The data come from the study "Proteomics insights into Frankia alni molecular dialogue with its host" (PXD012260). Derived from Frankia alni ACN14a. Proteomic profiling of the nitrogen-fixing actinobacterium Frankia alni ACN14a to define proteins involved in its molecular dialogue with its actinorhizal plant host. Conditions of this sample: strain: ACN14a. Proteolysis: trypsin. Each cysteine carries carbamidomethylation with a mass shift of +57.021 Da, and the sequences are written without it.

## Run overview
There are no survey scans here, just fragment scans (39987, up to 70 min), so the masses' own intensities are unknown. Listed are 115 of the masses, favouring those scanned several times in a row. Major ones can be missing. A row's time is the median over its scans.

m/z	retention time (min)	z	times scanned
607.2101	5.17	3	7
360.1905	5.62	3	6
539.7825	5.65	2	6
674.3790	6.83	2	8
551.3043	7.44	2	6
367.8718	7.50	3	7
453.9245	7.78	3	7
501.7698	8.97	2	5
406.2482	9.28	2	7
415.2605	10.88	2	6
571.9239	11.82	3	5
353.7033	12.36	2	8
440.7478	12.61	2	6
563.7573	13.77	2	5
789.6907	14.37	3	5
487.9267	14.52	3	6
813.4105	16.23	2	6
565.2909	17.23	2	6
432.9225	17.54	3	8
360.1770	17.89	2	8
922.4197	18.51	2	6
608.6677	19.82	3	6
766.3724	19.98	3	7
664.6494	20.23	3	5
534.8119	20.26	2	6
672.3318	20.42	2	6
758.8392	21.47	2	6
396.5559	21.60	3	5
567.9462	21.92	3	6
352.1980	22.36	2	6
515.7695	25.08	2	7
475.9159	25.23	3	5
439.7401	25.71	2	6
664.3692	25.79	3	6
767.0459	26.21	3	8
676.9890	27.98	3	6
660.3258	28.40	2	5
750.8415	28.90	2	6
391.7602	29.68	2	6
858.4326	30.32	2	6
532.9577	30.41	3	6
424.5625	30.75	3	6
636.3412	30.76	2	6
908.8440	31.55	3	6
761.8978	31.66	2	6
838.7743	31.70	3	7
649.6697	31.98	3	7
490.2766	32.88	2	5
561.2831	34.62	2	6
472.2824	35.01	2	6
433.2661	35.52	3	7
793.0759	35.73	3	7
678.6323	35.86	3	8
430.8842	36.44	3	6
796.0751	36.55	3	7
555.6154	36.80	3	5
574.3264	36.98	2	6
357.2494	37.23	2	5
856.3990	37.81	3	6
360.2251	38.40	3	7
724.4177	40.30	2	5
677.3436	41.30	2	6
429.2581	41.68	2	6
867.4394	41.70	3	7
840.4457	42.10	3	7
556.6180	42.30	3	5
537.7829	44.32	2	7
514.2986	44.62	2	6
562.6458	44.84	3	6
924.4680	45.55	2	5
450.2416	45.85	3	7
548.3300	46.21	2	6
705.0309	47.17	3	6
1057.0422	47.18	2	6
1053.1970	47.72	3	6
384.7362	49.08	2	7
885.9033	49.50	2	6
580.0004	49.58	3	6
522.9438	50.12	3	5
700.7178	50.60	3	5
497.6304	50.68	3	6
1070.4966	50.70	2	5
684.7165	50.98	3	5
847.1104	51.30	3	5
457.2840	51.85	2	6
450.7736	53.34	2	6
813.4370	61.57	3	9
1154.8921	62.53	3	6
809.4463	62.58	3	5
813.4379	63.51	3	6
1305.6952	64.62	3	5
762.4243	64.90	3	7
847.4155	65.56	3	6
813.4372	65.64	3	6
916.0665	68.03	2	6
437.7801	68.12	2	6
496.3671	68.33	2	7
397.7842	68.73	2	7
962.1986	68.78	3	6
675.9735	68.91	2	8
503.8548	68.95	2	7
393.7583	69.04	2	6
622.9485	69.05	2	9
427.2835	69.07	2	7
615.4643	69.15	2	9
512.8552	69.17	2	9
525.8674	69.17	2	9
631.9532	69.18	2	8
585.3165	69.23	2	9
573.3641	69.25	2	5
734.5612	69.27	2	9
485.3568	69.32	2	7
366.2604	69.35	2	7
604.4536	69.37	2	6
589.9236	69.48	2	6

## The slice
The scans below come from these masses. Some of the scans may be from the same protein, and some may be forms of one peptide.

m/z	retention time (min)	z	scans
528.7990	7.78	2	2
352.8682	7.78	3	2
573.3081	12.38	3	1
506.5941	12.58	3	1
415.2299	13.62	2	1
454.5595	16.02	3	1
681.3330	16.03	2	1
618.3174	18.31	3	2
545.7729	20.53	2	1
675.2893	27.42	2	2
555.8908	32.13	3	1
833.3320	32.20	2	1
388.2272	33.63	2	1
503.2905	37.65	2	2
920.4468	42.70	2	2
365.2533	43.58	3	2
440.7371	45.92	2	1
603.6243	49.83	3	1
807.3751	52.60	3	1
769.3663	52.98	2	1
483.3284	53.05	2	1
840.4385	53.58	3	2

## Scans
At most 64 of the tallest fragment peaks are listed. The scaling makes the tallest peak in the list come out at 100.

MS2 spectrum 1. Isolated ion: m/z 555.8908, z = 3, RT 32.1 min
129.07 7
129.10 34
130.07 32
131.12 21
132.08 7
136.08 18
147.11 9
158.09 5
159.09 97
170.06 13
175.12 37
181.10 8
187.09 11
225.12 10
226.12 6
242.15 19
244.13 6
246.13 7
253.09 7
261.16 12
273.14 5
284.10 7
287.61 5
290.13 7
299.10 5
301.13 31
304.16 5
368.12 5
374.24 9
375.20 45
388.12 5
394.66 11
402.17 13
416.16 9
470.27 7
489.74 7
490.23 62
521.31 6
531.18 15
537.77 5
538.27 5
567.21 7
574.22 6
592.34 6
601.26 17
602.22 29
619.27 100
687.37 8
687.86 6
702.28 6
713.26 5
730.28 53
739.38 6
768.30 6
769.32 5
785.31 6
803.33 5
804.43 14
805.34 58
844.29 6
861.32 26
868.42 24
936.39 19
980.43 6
Fragment ions:
619.27 → y5
159.09 → Imm-W
490.23 → y4
805.34 → y6
730.28 → b6
375.20 → y3
175.12 → y1
301.13 → b2
602.22 → b5
861.32 → b7
936.39 → y7
136.08 → Imm-Y
601.26 → y5-H2O
531.18 → b4
394.66 → y6-NH3++
416.16 → b3
253.09 → internal-HD
844.29 → b7-NH3
273.14 → a2
304.16 → y2
713.26 → b6-NH3
158.09 → y1-NH3
368.12 → internal-HDD
First choice: YHDDAQMWEDAER
Confidence in the match: 99%
Alternative assignments: nothing close

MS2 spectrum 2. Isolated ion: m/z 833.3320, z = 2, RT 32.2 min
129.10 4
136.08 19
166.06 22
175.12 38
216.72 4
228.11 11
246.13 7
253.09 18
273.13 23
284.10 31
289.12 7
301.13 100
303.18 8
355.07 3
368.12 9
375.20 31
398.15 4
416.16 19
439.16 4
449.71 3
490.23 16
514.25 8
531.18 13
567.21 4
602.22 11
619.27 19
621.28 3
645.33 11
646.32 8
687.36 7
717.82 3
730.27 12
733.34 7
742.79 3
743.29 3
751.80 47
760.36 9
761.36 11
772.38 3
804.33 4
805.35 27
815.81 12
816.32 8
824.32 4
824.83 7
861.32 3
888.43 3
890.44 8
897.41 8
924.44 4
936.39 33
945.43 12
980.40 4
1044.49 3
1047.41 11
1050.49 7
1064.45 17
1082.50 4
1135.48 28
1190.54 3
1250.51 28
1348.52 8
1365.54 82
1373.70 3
Same neutral mass as scan 1, at another charge and at about the same time. Shared peaks include scan 1's b6, b7, y1, y3, y4, y5, y6 and y7.
Fragment ions:
301.13 → b2
1365.54 → y11
751.80 → y12++
175.12 → y1
936.39 → y7
375.20 → y3
1135.48 → y9
1250.51 → y10
805.35 → y6
273.13 → a2
619.27 → y5
416.16 → b3
136.08 → Imm-Y
253.09 → internal-HD
1064.45 → y8
490.23 → y4
531.18 → b4
730.27 → b6
602.22 → b5
368.12 → internal-HDD
1348.52 → y11-NH3
824.83 → precursor-NH3++
398.15 → b3-H2O
439.16 → internal-HDDA
743.29 → y12-NH3++
742.79 → y12-H2O++
861.32 → b7
First choice: YHDDAQMWEDAER
Confidence in the match: 99%
Alternative assignments: nothing close

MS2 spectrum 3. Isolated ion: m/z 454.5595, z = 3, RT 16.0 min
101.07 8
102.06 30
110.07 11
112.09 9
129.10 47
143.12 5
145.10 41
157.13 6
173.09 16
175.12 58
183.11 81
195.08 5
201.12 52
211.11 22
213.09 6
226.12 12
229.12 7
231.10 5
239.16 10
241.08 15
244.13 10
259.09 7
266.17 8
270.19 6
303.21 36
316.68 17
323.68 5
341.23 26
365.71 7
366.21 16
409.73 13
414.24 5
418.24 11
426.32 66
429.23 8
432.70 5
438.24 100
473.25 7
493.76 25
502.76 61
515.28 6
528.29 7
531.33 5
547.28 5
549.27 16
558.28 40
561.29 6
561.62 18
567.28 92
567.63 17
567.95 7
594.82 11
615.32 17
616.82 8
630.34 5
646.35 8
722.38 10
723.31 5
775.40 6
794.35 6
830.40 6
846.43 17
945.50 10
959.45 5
Fragment ions:
438.24 → y8++
567.28 → y10++
502.76 → y9++
175.12 → y1
201.12 → a2
558.28 → y10-H2O++
102.06 → a1
493.76 → y9-H2O++
211.11 → b2-H2O
316.68 → y5++
615.32 → y5-NH3
366.21 → y6++
241.08 → internal-EE-H2O
409.73 → y7++
226.12 → internal-GSV-H2O
244.13 → internal-GSV
112.09 → Imm-R-NH3
616.82 → y11++
259.09 → internal-EE
528.29 → y4-NH3
229.12 → b2
231.10 → internal-EE-CO
First choice: EVEEGSVSVRDR
Confidence in the match: 99%
Alternative assignments: nothing close

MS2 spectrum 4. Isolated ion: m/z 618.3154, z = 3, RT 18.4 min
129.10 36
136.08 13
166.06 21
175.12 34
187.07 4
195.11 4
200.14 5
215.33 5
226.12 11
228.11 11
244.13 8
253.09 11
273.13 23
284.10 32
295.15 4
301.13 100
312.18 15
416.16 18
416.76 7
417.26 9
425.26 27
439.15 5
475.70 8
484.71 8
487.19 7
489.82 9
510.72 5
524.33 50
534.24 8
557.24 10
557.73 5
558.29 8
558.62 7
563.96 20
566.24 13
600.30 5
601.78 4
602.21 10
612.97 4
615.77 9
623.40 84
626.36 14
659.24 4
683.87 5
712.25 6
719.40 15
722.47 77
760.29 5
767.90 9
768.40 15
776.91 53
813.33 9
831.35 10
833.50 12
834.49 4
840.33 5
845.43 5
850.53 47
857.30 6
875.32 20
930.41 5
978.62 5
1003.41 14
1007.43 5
Fragment ions:
301.13 → b2
623.40 → y5
722.47 → y6
776.91 → y14++
524.33 → y4
850.53 → y7
175.12 → y1
425.26 → y3
273.13 → a2
563.96 → y15+++
875.32 → b8
416.16 → b3
312.18 → y2
768.40 → y14-NH3++
719.40 → y13++
626.36 → y11++
1003.41 → b9
566.24 → b10++
136.08 → Imm-Y
833.50 → y7-NH3
253.09 → internal-HD
615.77 → b11++
767.90 → y14-H2O++
417.26 → y7-NH3++
489.82 → y8++
244.13 → internal-DK
487.19 → b4
857.30 → b8-H2O
683.87 → y12++
760.29 → b7
439.15 → internal-HDAD
845.43 → y15++
978.62 → y8
295.15 → y2-NH3
187.07 → internal-DA
659.24 → b6
First choice: YHDADGTDKQVVVIHR
Confidence in the match: 99%
Alternative assignments: nothing close

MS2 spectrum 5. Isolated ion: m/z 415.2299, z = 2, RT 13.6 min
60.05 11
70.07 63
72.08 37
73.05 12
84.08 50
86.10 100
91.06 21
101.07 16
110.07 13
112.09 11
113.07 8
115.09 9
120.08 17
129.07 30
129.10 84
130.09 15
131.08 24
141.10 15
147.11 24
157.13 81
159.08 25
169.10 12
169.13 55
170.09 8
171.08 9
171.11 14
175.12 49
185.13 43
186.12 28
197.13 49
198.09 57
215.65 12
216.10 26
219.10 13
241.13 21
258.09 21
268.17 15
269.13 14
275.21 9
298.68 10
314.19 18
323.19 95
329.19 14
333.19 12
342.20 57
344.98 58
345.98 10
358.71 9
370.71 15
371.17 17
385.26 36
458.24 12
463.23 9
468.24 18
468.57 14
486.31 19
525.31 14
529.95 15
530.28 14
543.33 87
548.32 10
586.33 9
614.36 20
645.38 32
Fragment ions:
86.10 → Imm-L/I
543.33 → y5
70.07 → Imm-P
342.20 → y7-H2O++
198.09 → b3-H2O
175.12 → y1
385.26 → y3
129.07 → b2
216.10 → b3
614.36 → y6
486.31 → y4
101.07 → a2
370.71 → y8-H2O++
269.13 → b4-H2O
525.31 → y5-H2O
60.05 → Imm-S
112.09 → Imm-R-NH3
298.68 → y6-H2O++
First choice: AGSAGTPLR
Confidence in the match: 99%
Alternative assignments: nothing close

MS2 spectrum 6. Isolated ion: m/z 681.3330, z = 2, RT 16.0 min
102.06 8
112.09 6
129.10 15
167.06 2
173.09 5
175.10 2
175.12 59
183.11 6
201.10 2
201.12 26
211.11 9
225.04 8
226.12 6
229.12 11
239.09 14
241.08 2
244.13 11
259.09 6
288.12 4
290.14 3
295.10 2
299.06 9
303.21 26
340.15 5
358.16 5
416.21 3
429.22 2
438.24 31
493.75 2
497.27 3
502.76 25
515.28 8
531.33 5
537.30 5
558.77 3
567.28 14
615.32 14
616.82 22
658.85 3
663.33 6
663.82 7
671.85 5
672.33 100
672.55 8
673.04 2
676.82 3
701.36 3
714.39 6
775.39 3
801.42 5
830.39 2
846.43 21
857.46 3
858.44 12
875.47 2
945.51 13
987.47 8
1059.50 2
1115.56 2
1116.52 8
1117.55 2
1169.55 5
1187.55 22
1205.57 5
The same neutral mass as scan 3, at another charge and at about the same time. The peaks in common include scan 3's b2, y1, y8++, y9++, y10++ and y11++.
Fragment ions:
672.33 → precursor-H2O++
175.12 → y1
438.24 → y8++
201.12 → a2
502.76 → y9++
1187.55 → b11
616.82 → y11++
615.32 → y5-NH3
567.28 → y10++
858.44 → y8-NH3
229.12 → b2
244.13 → internal-GSV
211.11 → b2-H2O
102.06 → a1
1116.52 → y10-NH3
259.09 → internal-EE
226.12 → internal-GSV-H2O
112.09 → Imm-R-NH3
714.39 → y6-NH3
340.15 → b3-H2O
358.16 → b3
1169.55 → b11-H2O
801.42 → y7-NH3
290.14 → y2
857.46 → y8-H2O
558.77 → y10-NH3++
241.08 → internal-EE-H2O
493.75 → y9-H2O++
875.47 → y8
First choice: EVEEGSVSVRDR
Confidence in the match: 90%
Alternative assignments: nothing close

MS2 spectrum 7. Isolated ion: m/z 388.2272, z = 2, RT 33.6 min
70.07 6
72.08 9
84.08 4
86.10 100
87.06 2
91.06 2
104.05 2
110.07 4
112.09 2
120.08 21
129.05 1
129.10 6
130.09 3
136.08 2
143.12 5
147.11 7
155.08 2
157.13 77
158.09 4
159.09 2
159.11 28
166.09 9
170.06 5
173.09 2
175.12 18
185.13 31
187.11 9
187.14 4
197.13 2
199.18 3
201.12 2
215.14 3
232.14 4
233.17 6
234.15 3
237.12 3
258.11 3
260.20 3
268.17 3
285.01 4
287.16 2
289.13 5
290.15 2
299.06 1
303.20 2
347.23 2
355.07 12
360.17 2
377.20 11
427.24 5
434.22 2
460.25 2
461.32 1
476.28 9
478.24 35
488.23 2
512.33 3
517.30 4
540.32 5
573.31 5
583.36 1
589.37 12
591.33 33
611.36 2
Fragment ions:
86.10 → Imm-L/I
157.13 → a2
478.24 → y4
591.33 → y5
185.13 → b2
175.12 → y1
377.20 → y3
573.31 → y5-H2O
289.13 → y2-NH3
158.09 → y1-NH3
187.14 → internal-LT-CO
215.14 → internal-LT
287.16 → y5-H2O++
360.17 → y3-NH3
112.09 → Imm-R-NH3
155.08 → internal-TA-H2O
197.13 → internal-LT-H2O
104.05 → Imm-M
173.09 → internal-TA
First choice: ALLTAMR
Confidence in the match: 95%
Alternative assignments: nothing close

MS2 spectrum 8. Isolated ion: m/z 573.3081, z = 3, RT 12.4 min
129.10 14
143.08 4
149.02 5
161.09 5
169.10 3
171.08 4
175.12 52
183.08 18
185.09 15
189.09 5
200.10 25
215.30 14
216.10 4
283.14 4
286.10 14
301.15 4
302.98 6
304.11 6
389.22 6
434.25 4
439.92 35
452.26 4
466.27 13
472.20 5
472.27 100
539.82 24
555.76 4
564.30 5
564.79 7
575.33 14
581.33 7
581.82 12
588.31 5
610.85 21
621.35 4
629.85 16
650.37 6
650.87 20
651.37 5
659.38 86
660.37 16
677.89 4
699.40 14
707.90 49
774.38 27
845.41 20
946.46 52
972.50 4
Fragment ions: no assignments
First choice: no peptide assigned

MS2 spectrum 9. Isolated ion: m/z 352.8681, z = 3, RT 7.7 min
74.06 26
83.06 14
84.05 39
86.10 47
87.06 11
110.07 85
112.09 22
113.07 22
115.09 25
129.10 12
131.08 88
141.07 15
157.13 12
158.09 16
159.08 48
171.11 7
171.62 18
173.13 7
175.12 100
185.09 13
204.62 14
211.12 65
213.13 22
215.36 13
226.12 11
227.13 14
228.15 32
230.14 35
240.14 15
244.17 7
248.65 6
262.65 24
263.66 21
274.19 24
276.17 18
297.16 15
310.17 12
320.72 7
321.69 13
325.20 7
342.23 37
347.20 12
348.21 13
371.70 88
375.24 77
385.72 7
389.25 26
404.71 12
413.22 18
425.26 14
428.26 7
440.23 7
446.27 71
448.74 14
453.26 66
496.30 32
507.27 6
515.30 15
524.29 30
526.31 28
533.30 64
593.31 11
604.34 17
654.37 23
Fragment ions:
175.12 → y1
375.24 → y3
446.27 → y4
453.26 → b4
211.12 → b2-NH3
533.30 → y5
84.05 → Imm-Q-NH3
228.15 → b2
496.30 → a5
524.29 → b5
74.06 → Imm-T
262.65 → b5++
274.19 → y2
112.09 → Imm-R-NH3
604.34 → y6
158.09 → y1-NH3
515.30 → y5-H2O
297.16 → b6-H2O++
425.26 → a4
227.13 → b4++
593.31 → b6-H2O
325.20 → b3
428.26 → y4-H2O
507.27 → b5-NH3
First choice: ARPQASATVR
Confidence in the match: 99%
Alternative assignments: nothing close

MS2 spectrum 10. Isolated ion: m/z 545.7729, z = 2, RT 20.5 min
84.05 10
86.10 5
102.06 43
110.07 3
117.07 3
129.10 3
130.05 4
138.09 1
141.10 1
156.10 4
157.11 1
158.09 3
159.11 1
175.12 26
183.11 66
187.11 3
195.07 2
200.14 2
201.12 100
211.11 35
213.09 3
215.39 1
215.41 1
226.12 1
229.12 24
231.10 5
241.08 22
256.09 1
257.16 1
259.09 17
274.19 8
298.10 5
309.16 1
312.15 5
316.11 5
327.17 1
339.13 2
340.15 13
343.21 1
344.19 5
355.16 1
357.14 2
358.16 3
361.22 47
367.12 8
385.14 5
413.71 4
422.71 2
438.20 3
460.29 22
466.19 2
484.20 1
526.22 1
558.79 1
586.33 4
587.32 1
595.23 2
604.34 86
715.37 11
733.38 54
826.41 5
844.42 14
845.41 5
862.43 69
Against scan 6, the neutral mass is about 271.12 Da lighter. Shared peaks include scan 6's b2, b3 and y1. Moved by the same mass: scan 6's y8 to 604.34 (y6 here).
Fragment ions:
201.12 → a2
604.34 → y6
862.43 → y8
733.38 → y7
361.22 → y3
102.06 → a1
211.11 → b2-H2O
175.12 → y1
229.12 → b2
460.29 → y4
241.08 → internal-EE-H2O
259.09 → internal-EE
844.42 → y8-H2O
340.15 → b3-H2O
715.37 → y7-H2O
84.05 → Imm-E-H2O
274.19 → y2
344.19 → y3-NH3
231.10 → internal-EE-CO
316.11 → internal-EEG
298.10 → internal-EEG-H2O
586.33 → y6-H2O
358.16 → b3
187.11 → internal-SV
158.09 → y1-NH3
422.71 → y8-H2O++
257.16 → y2-NH3
159.11 → internal-SV-CO
343.21 → y3-H2O
587.32 → y6-NH3
526.22 → b5-H2O
157.11 → y1-H2O
First choice: EVEEGSVSVR
Confidence in the match: 99%
Alternative assignments: nothing close

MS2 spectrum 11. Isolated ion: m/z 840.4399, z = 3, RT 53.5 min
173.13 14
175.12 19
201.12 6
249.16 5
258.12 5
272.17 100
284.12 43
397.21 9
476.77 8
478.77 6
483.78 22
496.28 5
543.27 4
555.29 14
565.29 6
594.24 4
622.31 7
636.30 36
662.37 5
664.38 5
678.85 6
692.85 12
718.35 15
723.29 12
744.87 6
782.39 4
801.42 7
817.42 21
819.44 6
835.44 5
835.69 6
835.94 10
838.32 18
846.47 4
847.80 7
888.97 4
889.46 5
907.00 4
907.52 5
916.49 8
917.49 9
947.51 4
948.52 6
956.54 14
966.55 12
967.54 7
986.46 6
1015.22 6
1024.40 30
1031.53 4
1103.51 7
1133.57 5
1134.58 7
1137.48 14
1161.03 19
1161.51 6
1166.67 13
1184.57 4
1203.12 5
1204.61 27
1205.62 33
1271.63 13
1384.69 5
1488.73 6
Fragment ions:
483.78 → y9++
175.12 → y1
966.55 → y9
258.12 → b2
888.97 → y17++
1031.53 → y20++
First choice: WATVEGVAEIIGPDDPRPGVDAVR
Confidence in the match: 60%
Alternative assignments: nothing close
Another precursor seems to contribute: TVDSFHRELGEILWDECGMAR, charge 3, m/z 841.06; its peaks: b2 201.12, y6 723.29, y7 838.32, y8 1024.40, y9 1137.48, b12 1384.69

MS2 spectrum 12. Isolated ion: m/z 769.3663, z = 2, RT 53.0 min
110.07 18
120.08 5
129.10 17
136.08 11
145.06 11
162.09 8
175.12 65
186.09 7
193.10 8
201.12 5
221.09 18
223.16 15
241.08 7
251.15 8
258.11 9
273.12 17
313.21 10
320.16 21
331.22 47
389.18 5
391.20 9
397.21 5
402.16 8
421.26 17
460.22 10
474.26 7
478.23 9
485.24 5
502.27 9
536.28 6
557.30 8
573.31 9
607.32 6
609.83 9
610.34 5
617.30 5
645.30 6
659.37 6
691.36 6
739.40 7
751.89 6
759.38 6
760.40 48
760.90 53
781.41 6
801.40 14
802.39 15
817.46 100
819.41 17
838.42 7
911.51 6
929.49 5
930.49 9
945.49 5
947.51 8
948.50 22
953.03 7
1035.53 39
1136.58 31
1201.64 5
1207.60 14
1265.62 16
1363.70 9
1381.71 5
Fragment ions:
817.46 → y7
175.12 → y1
1035.53 → y9
1136.58 → y10
948.50 → y8
273.12 → b3
421.26 → y3
1265.62 → y11
145.06 → b2
930.49 → y8-H2O
402.16 → b4
607.32 → y5
536.28 → y4
120.08 → Imm-F
397.21 → internal-PLAD
First choice: SGQETSMPLADFVR
Confidence in the match: 99%
Alternative assignments: nothing close

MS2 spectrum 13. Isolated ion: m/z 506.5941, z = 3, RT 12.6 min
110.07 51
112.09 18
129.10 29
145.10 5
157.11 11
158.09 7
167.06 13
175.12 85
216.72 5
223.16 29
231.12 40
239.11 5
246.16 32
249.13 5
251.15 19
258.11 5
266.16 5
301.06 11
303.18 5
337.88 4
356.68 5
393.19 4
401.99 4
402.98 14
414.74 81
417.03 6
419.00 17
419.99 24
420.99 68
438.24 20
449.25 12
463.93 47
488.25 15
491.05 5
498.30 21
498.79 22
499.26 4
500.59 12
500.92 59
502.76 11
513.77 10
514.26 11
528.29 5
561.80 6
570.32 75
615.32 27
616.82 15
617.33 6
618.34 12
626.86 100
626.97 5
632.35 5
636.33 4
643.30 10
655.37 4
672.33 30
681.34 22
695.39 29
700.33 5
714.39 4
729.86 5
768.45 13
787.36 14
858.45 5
Compared with scan 3, the neutral mass is about 156.10 Da heavier. Recurring here: scan 3's y1, y8++, y9++ and y11++.
Fragment ions:
175.12 → y1
500.92 → precursor-NH3+++
672.33 → b12++
615.32 → y5-NH3
681.34 → y12++
438.24 → y8++
112.09 → Imm-R-NH3
616.82 → y11++
787.36 → b7
500.59 → precursor-H2O+++
502.76 → y9++
514.26 → b4
157.11 → y1-H2O
643.30 → b5
158.09 → y1-NH3
700.33 → b6
632.35 → y5
528.29 → y4-NH3
858.45 → y8-NH3
714.39 → y6-NH3
First choice: REVEEGSVSVRDR
Confidence in the match: 99%
Alternative assignments: nothing close

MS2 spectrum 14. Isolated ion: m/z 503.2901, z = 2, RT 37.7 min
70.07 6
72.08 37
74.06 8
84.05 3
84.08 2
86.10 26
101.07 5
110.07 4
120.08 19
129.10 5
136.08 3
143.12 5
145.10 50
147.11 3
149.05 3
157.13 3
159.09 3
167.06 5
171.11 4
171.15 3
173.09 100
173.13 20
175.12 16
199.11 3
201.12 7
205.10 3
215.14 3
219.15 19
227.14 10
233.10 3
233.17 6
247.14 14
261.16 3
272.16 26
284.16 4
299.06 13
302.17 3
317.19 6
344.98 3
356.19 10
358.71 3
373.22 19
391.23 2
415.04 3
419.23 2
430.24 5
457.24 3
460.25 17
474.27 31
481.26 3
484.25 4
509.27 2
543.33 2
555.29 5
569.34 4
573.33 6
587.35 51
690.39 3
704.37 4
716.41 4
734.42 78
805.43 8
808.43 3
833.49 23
Fragment ions:
173.09 → b2
734.42 → y6
587.35 → y5
145.10 → a2
72.08 → Imm-V
474.27 → y4
272.16 → b3
86.10 → Imm-L/I
833.49 → y7
219.15 → internal-VF-CO
373.22 → y3
120.08 → Imm-F
175.12 → y1
247.14 → internal-VF
356.19 → y3-NH3
74.06 → a1
70.07 → Imm-P
233.17 → internal-FL-CO
143.12 → internal-AV-CO
569.34 → y5-H2O
171.11 → internal-AV
716.41 → y6-H2O
358.71 → y6-H2O++
215.14 → internal-LT
261.16 → internal-FL
457.24 → y4-NH3
199.11 → internal-TP
419.23 → b4
391.23 → a4
First choice: TAVFLTPTR
Confidence in the match: 99%
Alternative assignments: nothing close

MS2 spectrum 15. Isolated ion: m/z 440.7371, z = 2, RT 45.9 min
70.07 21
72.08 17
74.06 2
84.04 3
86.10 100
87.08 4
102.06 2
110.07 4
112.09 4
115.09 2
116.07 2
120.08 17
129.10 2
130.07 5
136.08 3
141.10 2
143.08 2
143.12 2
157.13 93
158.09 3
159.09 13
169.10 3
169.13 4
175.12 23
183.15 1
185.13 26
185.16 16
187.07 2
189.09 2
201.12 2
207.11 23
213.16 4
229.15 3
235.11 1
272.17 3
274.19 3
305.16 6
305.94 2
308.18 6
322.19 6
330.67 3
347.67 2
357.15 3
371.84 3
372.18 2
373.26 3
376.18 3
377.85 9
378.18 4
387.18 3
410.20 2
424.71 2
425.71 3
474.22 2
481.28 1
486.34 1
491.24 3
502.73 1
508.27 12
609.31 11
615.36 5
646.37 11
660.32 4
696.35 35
Fragment ions:
86.10 → Imm-L/I
157.13 → a2
696.35 → y5
185.13 → b2
175.12 → y1
120.08 → Imm-F
159.09 → Imm-W
508.27 → y3
609.31 → y4
305.16 → y4++
322.19 → y2
112.09 → Imm-R-NH3
158.09 → y1-NH3
491.24 → y3-NH3
189.09 → internal-ST
74.06 → Imm-T
201.12 → internal-LS
First choice: ALSTWFR
Confidence in the match: 99%
Alternative assignments: nothing close

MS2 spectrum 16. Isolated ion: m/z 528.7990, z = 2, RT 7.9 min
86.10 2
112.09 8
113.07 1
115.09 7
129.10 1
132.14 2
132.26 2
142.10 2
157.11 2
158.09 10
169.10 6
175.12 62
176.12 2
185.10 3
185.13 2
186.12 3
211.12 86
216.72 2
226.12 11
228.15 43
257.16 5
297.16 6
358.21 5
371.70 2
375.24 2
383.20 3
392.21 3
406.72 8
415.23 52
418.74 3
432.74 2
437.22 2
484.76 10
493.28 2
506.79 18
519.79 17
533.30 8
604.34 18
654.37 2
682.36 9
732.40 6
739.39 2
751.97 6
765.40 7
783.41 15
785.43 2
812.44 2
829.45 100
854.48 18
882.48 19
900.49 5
Same neutral mass as scan 9, in a different charge state and at about the same time. The peaks in common include that scan's b2, y1, y3, y5 and y6.
Fragment ions:
829.45 → y8
211.12 → b2-NH3
175.12 → y1
415.23 → y8++
228.15 → b2
882.48 → b9
854.48 → a9
604.34 → y6
519.79 → precursor-H2O++
783.41 → b8
226.12 → internal-PQ
158.09 → y1-NH3
484.76 → y9-NH3++
682.36 → b7
533.30 → y5
406.72 → y8-NH3++
112.09 → Imm-R-NH3
765.40 → b8-H2O
732.40 → y7
297.16 → internal-PQA
257.16 → y2-NH3
358.21 → y3-NH3
392.21 → b8++
383.20 → b8-H2O++
493.28 → y9++
654.37 → a7
432.74 → b9-H2O++
157.11 → y1-H2O
812.44 → y8-NH3
375.24 → y3
First choice: ARPQASATVR
Confidence in the match: 99%
Alternative assignments: nothing close

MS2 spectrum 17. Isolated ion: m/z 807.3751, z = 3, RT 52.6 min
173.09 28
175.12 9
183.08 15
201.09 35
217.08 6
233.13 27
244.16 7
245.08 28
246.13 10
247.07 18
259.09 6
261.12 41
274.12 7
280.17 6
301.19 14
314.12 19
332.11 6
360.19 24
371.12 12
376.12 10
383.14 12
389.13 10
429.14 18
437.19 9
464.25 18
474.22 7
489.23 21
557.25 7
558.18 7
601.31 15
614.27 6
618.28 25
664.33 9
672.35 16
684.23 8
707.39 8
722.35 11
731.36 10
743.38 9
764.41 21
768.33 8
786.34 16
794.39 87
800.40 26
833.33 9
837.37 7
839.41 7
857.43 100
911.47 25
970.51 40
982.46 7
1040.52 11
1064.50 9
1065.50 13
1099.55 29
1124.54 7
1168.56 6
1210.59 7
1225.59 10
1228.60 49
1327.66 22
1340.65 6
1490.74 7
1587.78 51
Fragment ions:
857.43 → y9
794.39 → y15++
1587.78 → y15
1228.60 → y12
261.12 → internal-PY
970.51 → y10
201.09 → b2
1099.55 → y11
245.08 → internal-DE
173.09 → a2
233.13 → internal-PY-CO
800.40 → y8
618.28 → internal-PYVEE
360.19 → internal-PYV
1327.66 → y13
489.23 → internal-PYVE
314.12 → b3-H2O
429.14 → b4-H2O
464.25 → y4
247.07 → internal-MD
672.35 → y6
601.31 → y5
183.08 → b2-H2O
301.19 → y3
731.36 → internal-PYVEEL
389.13 → internal-DESG
376.12 → internal-MDE
833.33 → b8
743.38 → y7
664.33 → y13++
1490.74 → y14
244.16 → y2
1210.59 → y12-H2O
332.11 → internal-DES
217.08 → internal-ES
259.09 → internal-EE
First choice: EAMDESGIPYVEELGGAAHYGPK
Confidence in the match: 99%
Alternative assignments: nothing close
Another precursor seems to contribute: THLM[+15.9949]DATPVTLGQEFGGYAAAVR, charge 3, m/z 807.73; its peaks: y1 175.12, y7 707.39, y8 764.41, b7 786.34, y9 911.47, b9 982.46, y10 1040.52, y12 1225.59

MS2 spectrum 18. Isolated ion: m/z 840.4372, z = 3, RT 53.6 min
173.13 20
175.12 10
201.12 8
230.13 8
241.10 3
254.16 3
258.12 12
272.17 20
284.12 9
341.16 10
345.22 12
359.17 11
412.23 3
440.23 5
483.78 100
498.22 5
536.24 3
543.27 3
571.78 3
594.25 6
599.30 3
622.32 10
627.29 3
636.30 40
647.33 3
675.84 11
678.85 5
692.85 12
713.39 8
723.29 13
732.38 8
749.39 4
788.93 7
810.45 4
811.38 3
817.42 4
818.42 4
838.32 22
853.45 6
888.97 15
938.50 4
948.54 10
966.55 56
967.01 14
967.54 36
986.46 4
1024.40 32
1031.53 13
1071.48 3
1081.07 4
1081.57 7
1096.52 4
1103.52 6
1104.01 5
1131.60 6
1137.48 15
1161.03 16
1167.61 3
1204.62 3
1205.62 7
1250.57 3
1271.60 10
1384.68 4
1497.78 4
Fragment ions:
483.78 → y9++
966.55 → y9
888.97 → y17++
967.01 → y19++
1031.53 → y20++
345.22 → y3
258.12 → b2
359.17 → b3
675.84 → y13++
341.16 → b3-H2O
948.54 → y9-H2O
175.12 → y1
732.38 → y14++
230.13 → a2
713.39 → y7
788.93 → y15++
1081.57 → y10
1131.60 → y22++
853.45 → y16++
440.23 → b4-H2O
1081.07 → y21++
938.50 → y18++
647.33 → y12++
254.16 → internal-PR
First choice: WATVEGVAEIIGPDDPRPGVDAVR
Confidence in the match: 99%
Alternative assignments: nothing close
Another precursor seems to contribute: TVDSFHRELGEILWDECGMAR, charge 3, m/z 841.06; its peaks: b2 201.12, y5 594.25, y6 723.29, y7 838.32, y8 1024.40, y9 1137.48, y10 1250.57, b11 1271.60, b12 1384.68, b13 1497.78

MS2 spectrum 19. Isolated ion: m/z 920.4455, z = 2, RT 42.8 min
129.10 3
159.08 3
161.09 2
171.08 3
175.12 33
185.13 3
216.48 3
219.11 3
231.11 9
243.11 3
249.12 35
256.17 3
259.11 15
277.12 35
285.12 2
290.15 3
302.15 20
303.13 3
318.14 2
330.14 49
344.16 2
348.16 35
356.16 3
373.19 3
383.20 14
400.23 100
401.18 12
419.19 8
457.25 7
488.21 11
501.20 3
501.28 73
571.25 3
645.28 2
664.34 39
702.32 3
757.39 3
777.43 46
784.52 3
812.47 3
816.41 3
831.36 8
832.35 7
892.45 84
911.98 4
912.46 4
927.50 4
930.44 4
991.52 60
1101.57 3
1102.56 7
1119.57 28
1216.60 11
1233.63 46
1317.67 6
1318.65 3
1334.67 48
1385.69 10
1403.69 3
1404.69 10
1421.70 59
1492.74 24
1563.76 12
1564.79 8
Fragment ions:
400.23 → y3
892.45 → y7
501.28 → y4
991.52 → y8
1421.70 → y12
330.14 → b3-H2O
1334.67 → y11
777.43 → y6
1233.63 → y10
664.34 → y5
348.16 → b3
277.12 → b2
249.12 → a2
175.12 → y1
1119.57 → y9
1492.74 → y13
259.11 → b2-H2O
383.20 → y3-NH3
401.18 → b4-H2O
1563.76 → y14
1216.60 → y10-NH3
488.21 → b5-H2O
1404.69 → y12-NH3
831.36 → b8-H2O
419.19 → b4
832.35 → b8-NH3
1102.56 → y9-NH3
219.11 → internal-FA
290.15 → internal-FAA
159.08 → internal-AS
243.11 → internal-NQ
303.13 → internal-STN
1101.57 → y9-H2O
1403.69 → y12-H2O
285.12 → internal-STN-H2O
344.16 → internal-TNQ
First choice: EFAASTNQVDLYTPQR
Confidence in the match: 99%
Alternative assignments: nothing close

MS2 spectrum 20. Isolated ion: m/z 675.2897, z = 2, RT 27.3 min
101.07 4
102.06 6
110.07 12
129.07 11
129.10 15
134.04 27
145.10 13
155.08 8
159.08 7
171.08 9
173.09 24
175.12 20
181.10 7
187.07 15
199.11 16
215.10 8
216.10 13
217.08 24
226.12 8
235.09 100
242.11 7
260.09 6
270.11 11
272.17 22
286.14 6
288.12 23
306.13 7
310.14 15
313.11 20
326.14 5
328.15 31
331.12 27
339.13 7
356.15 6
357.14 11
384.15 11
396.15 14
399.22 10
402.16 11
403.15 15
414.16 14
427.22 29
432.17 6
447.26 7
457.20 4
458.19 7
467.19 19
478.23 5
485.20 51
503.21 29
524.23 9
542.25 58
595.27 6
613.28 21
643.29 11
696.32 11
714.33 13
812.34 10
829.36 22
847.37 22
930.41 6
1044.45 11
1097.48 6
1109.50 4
Fragment ions:
235.09 → y2
542.25 → internal-PTEVD
485.20 → b6-H2O
328.15 → internal-PTE
427.22 → internal-PTEV
503.21 → b6
134.04 → y1
331.12 → b4
173.09 → internal-AT
217.08 → y2-H2O
288.12 → y3-H2O
847.37 → y8
829.36 → y8-H2O
613.28 → internal-PTEVDA
313.11 → b4-H2O
199.11 → internal-TP
310.14 → internal-PTE-H2O
187.07 → internal-DA
403.15 → y4-H2O
145.10 → internal-AT-CO
216.10 → b3
402.16 → b5
384.15 → b5-H2O
1044.45 → b11
129.07 → b2
812.34 → b9-H2O
155.08 → internal-AT-H2O
215.10 → internal-VD
306.13 → y3
181.10 → internal-TP-H2O
159.08 → internal-DA-CO
286.14 → internal-VDA
102.06 → Imm-E
930.41 → y9-H2O
1097.48 → b12-H2O
260.09 → internal-GSD
101.07 → a2
First choice: AGSDATPTEVDATD
Confidence in the match: 99%
Alternative assignments: nothing close

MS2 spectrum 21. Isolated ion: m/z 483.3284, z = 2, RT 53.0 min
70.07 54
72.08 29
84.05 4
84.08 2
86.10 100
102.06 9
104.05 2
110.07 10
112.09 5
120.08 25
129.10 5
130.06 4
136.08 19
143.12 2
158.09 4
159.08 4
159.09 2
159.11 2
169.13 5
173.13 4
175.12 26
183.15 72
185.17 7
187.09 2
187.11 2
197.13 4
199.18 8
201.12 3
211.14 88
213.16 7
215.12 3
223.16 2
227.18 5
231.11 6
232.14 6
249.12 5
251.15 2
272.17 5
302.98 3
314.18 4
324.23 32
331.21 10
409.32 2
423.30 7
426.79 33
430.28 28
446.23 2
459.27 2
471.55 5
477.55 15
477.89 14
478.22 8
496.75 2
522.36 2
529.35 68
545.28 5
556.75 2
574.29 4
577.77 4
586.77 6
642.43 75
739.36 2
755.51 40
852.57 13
Fragment ions:
86.10 → Imm-L/I
211.14 → b2
642.43 → y6
183.15 → a2
529.35 → y5
70.07 → Imm-P
755.51 → y7
426.79 → y8++
324.23 → b3
72.08 → Imm-V
430.28 → y4
175.12 → y1
852.57 → y8
331.21 → y3
199.18 → internal-LI-CO
213.16 → internal-IV
423.30 → internal-PLIV
185.17 → internal-IV-CO
232.14 → y2
227.18 → internal-LI
112.09 → Imm-R-NH3
158.09 → y1-NH3
314.18 → y3-NH3
215.12 → y2-NH3
522.36 → internal-PLIVV
First choice: IPLIVVVGR
Confidence in the match: 99%
Alternative assignments: nothing close

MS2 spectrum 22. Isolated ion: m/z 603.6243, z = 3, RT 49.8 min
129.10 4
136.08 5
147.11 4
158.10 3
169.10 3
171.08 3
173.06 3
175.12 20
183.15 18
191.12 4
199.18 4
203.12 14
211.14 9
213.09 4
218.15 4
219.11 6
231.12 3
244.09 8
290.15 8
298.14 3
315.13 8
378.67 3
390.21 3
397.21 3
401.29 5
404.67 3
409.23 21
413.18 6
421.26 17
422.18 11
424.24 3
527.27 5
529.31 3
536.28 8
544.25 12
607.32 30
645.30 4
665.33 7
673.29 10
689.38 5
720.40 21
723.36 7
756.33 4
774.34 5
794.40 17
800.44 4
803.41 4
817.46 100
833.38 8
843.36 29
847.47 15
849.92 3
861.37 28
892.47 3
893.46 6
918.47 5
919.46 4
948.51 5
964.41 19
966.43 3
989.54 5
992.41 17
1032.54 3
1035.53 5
Against scan 12, the neutral mass is about 271.13 Da heavier. The peaks in common include scan 12's y1, y3, y4, y5, y7 and y9. Shifted by that mass: that scan's b3 to 544.25 (b5 here), b4 to 673.29 (b6 here).
Fragment ions:
817.46 → y7
607.32 → y5
843.36 → b8-H2O
861.37 → b8
409.23 → y7++
720.40 → y6
175.12 → y1
964.41 → a9
183.15 → internal-PL-CO
421.26 → y3
992.41 → b9
544.25 → b5
422.18 → b8-H2O++
673.29 → b6
211.14 → internal-PL
833.38 → a8
536.28 → y4
315.13 → internal-GQE
1035.53 → y9
774.34 → b7
645.30 → a6
800.44 → y7-NH3
756.33 → b7-H2O
378.67 → b7-H2O++
397.21 → internal-PLAD
First choice: DRSGQETSMPLADFVR
Confidence in the match: 99%
Alternative assignments: nothing close

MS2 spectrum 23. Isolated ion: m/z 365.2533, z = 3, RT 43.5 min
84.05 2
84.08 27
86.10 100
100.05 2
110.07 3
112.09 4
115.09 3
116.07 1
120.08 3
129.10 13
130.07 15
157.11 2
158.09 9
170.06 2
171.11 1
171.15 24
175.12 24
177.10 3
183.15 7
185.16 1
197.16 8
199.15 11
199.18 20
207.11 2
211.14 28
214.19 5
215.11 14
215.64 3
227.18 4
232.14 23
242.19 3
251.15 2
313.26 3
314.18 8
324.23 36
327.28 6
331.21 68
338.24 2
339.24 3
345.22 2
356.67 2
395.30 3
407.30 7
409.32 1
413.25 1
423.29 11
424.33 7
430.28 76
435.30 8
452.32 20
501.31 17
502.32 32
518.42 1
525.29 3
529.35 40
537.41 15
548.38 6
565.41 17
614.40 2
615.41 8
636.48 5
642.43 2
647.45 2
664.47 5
Against scan 21, the neutral mass is about 128.10 Da heavier. The peaks in common include scan 21's y1, y2, y3, y4, y5 and y6. Moved by the same mass: scan 21's b2 to 339.24 (b3 here), b3 to 452.32 (b4 here).
Fragment ions:
86.10 → Imm-L/I
430.28 → y4
331.21 → y3
529.35 → y5
324.23 → b6-NH3++
211.14 → internal-IP
84.08 → Imm-K-NH3
175.12 → y1
171.15 → internal-VV-CO
232.14 → y2
199.18 → internal-LI-CO
452.32 → b4
565.41 → b5
537.41 → a5
215.11 → y2-NH3
199.15 → internal-VV
423.29 → b8-NH3++
158.09 → y1-NH3
435.30 → b4-NH3
314.18 → y3-NH3
183.15 → internal-IP-CO
548.38 → b5-NH3
664.47 → b6
214.19 → a2
636.48 → a6
227.18 → internal-LI
112.09 → Imm-R-NH3
339.24 → b3
215.64 → y4++
242.19 → b2
647.45 → b6-NH3
642.43 → y6
157.11 → y1-H2O
413.25 → y4-NH3
First choice: KIPLIVVVGR
Confidence in the match: 99%
Alternative assignments: nothing close

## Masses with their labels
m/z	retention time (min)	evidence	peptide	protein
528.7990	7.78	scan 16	ARPQASATVR	Pyridoxamine 5'-phosphate oxidase N-terminal domain-containing protein (Q0RJK7)
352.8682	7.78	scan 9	ARPQASATVR	Pyridoxamine 5'-phosphate oxidase N-terminal domain-containing protein (Q0RJK7)
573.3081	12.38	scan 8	unknown	-
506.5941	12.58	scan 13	REVEEGSVSVRDR	thrS
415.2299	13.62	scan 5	AGSAGTPLR	add
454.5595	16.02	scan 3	EVEEGSVSVRDR	thrS
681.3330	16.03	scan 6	EVEEGSVSVRDR	thrS
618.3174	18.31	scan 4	YHDADGTDKQVVVIHR	thrS
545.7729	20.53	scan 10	EVEEGSVSVR	thrS
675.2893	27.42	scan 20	AGSDATPTEVDATD	thrS
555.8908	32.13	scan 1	YHDDAQMWEDAER	thrS
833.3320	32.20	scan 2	YHDDAQMWEDAER	thrS
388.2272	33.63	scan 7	ALLTAMR	add
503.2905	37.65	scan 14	TAVFLTPTR	Pyridoxamine 5'-phosphate oxidase N-terminal domain-containing protein (Q0RJK7)
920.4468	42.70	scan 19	EFAASTNQVDLYTPQR	thrS
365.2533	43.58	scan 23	KIPLIVVVGR	thrS
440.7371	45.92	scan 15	ALSTWFR	add
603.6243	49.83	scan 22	DRSGQETSMPLADFVR	thrS
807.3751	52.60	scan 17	EAMDESGIPYVEELGGAAHYGPK	thrS
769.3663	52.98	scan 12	SGQETSMPLADFVR	thrS
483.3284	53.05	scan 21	IPLIVVVGR	thrS
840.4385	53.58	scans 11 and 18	WATVEGVAEIIGPDDPRPGVDAVR	Pyridoxamine 5'-phosphate oxidase N-terminal domain-containing protein (Q0RJK7)

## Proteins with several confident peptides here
- Scans 1, 2, 3, 4, 6, 10, 12, 13, 17, 19, 20, 21, 22 and 23: 12 peptides of Threonine--tRNA ligase (thrS, Q0RTX6). These scans cover residues 452-464, 468-490, 502-517, 522-537, 614-650 and 669-682 of its 682 residues.
- Scans 5, 7 and 15: 3 peptides of Adenosine deaminase (add, Q0RRG2). These scans cover residues 55-61, 137-145 and 148-154 of its 367 residues.
- Scans 9, 14, 16 and 18: 3 peptides of Pyridoxamine 5'-phosphate oxidase N-terminal domain-containing protein (FRAAL3662, Q0RJK7). These scans cover residues 64-73, 78-101 and 133-141 of its 145 residues. Scan 11 may belong here too.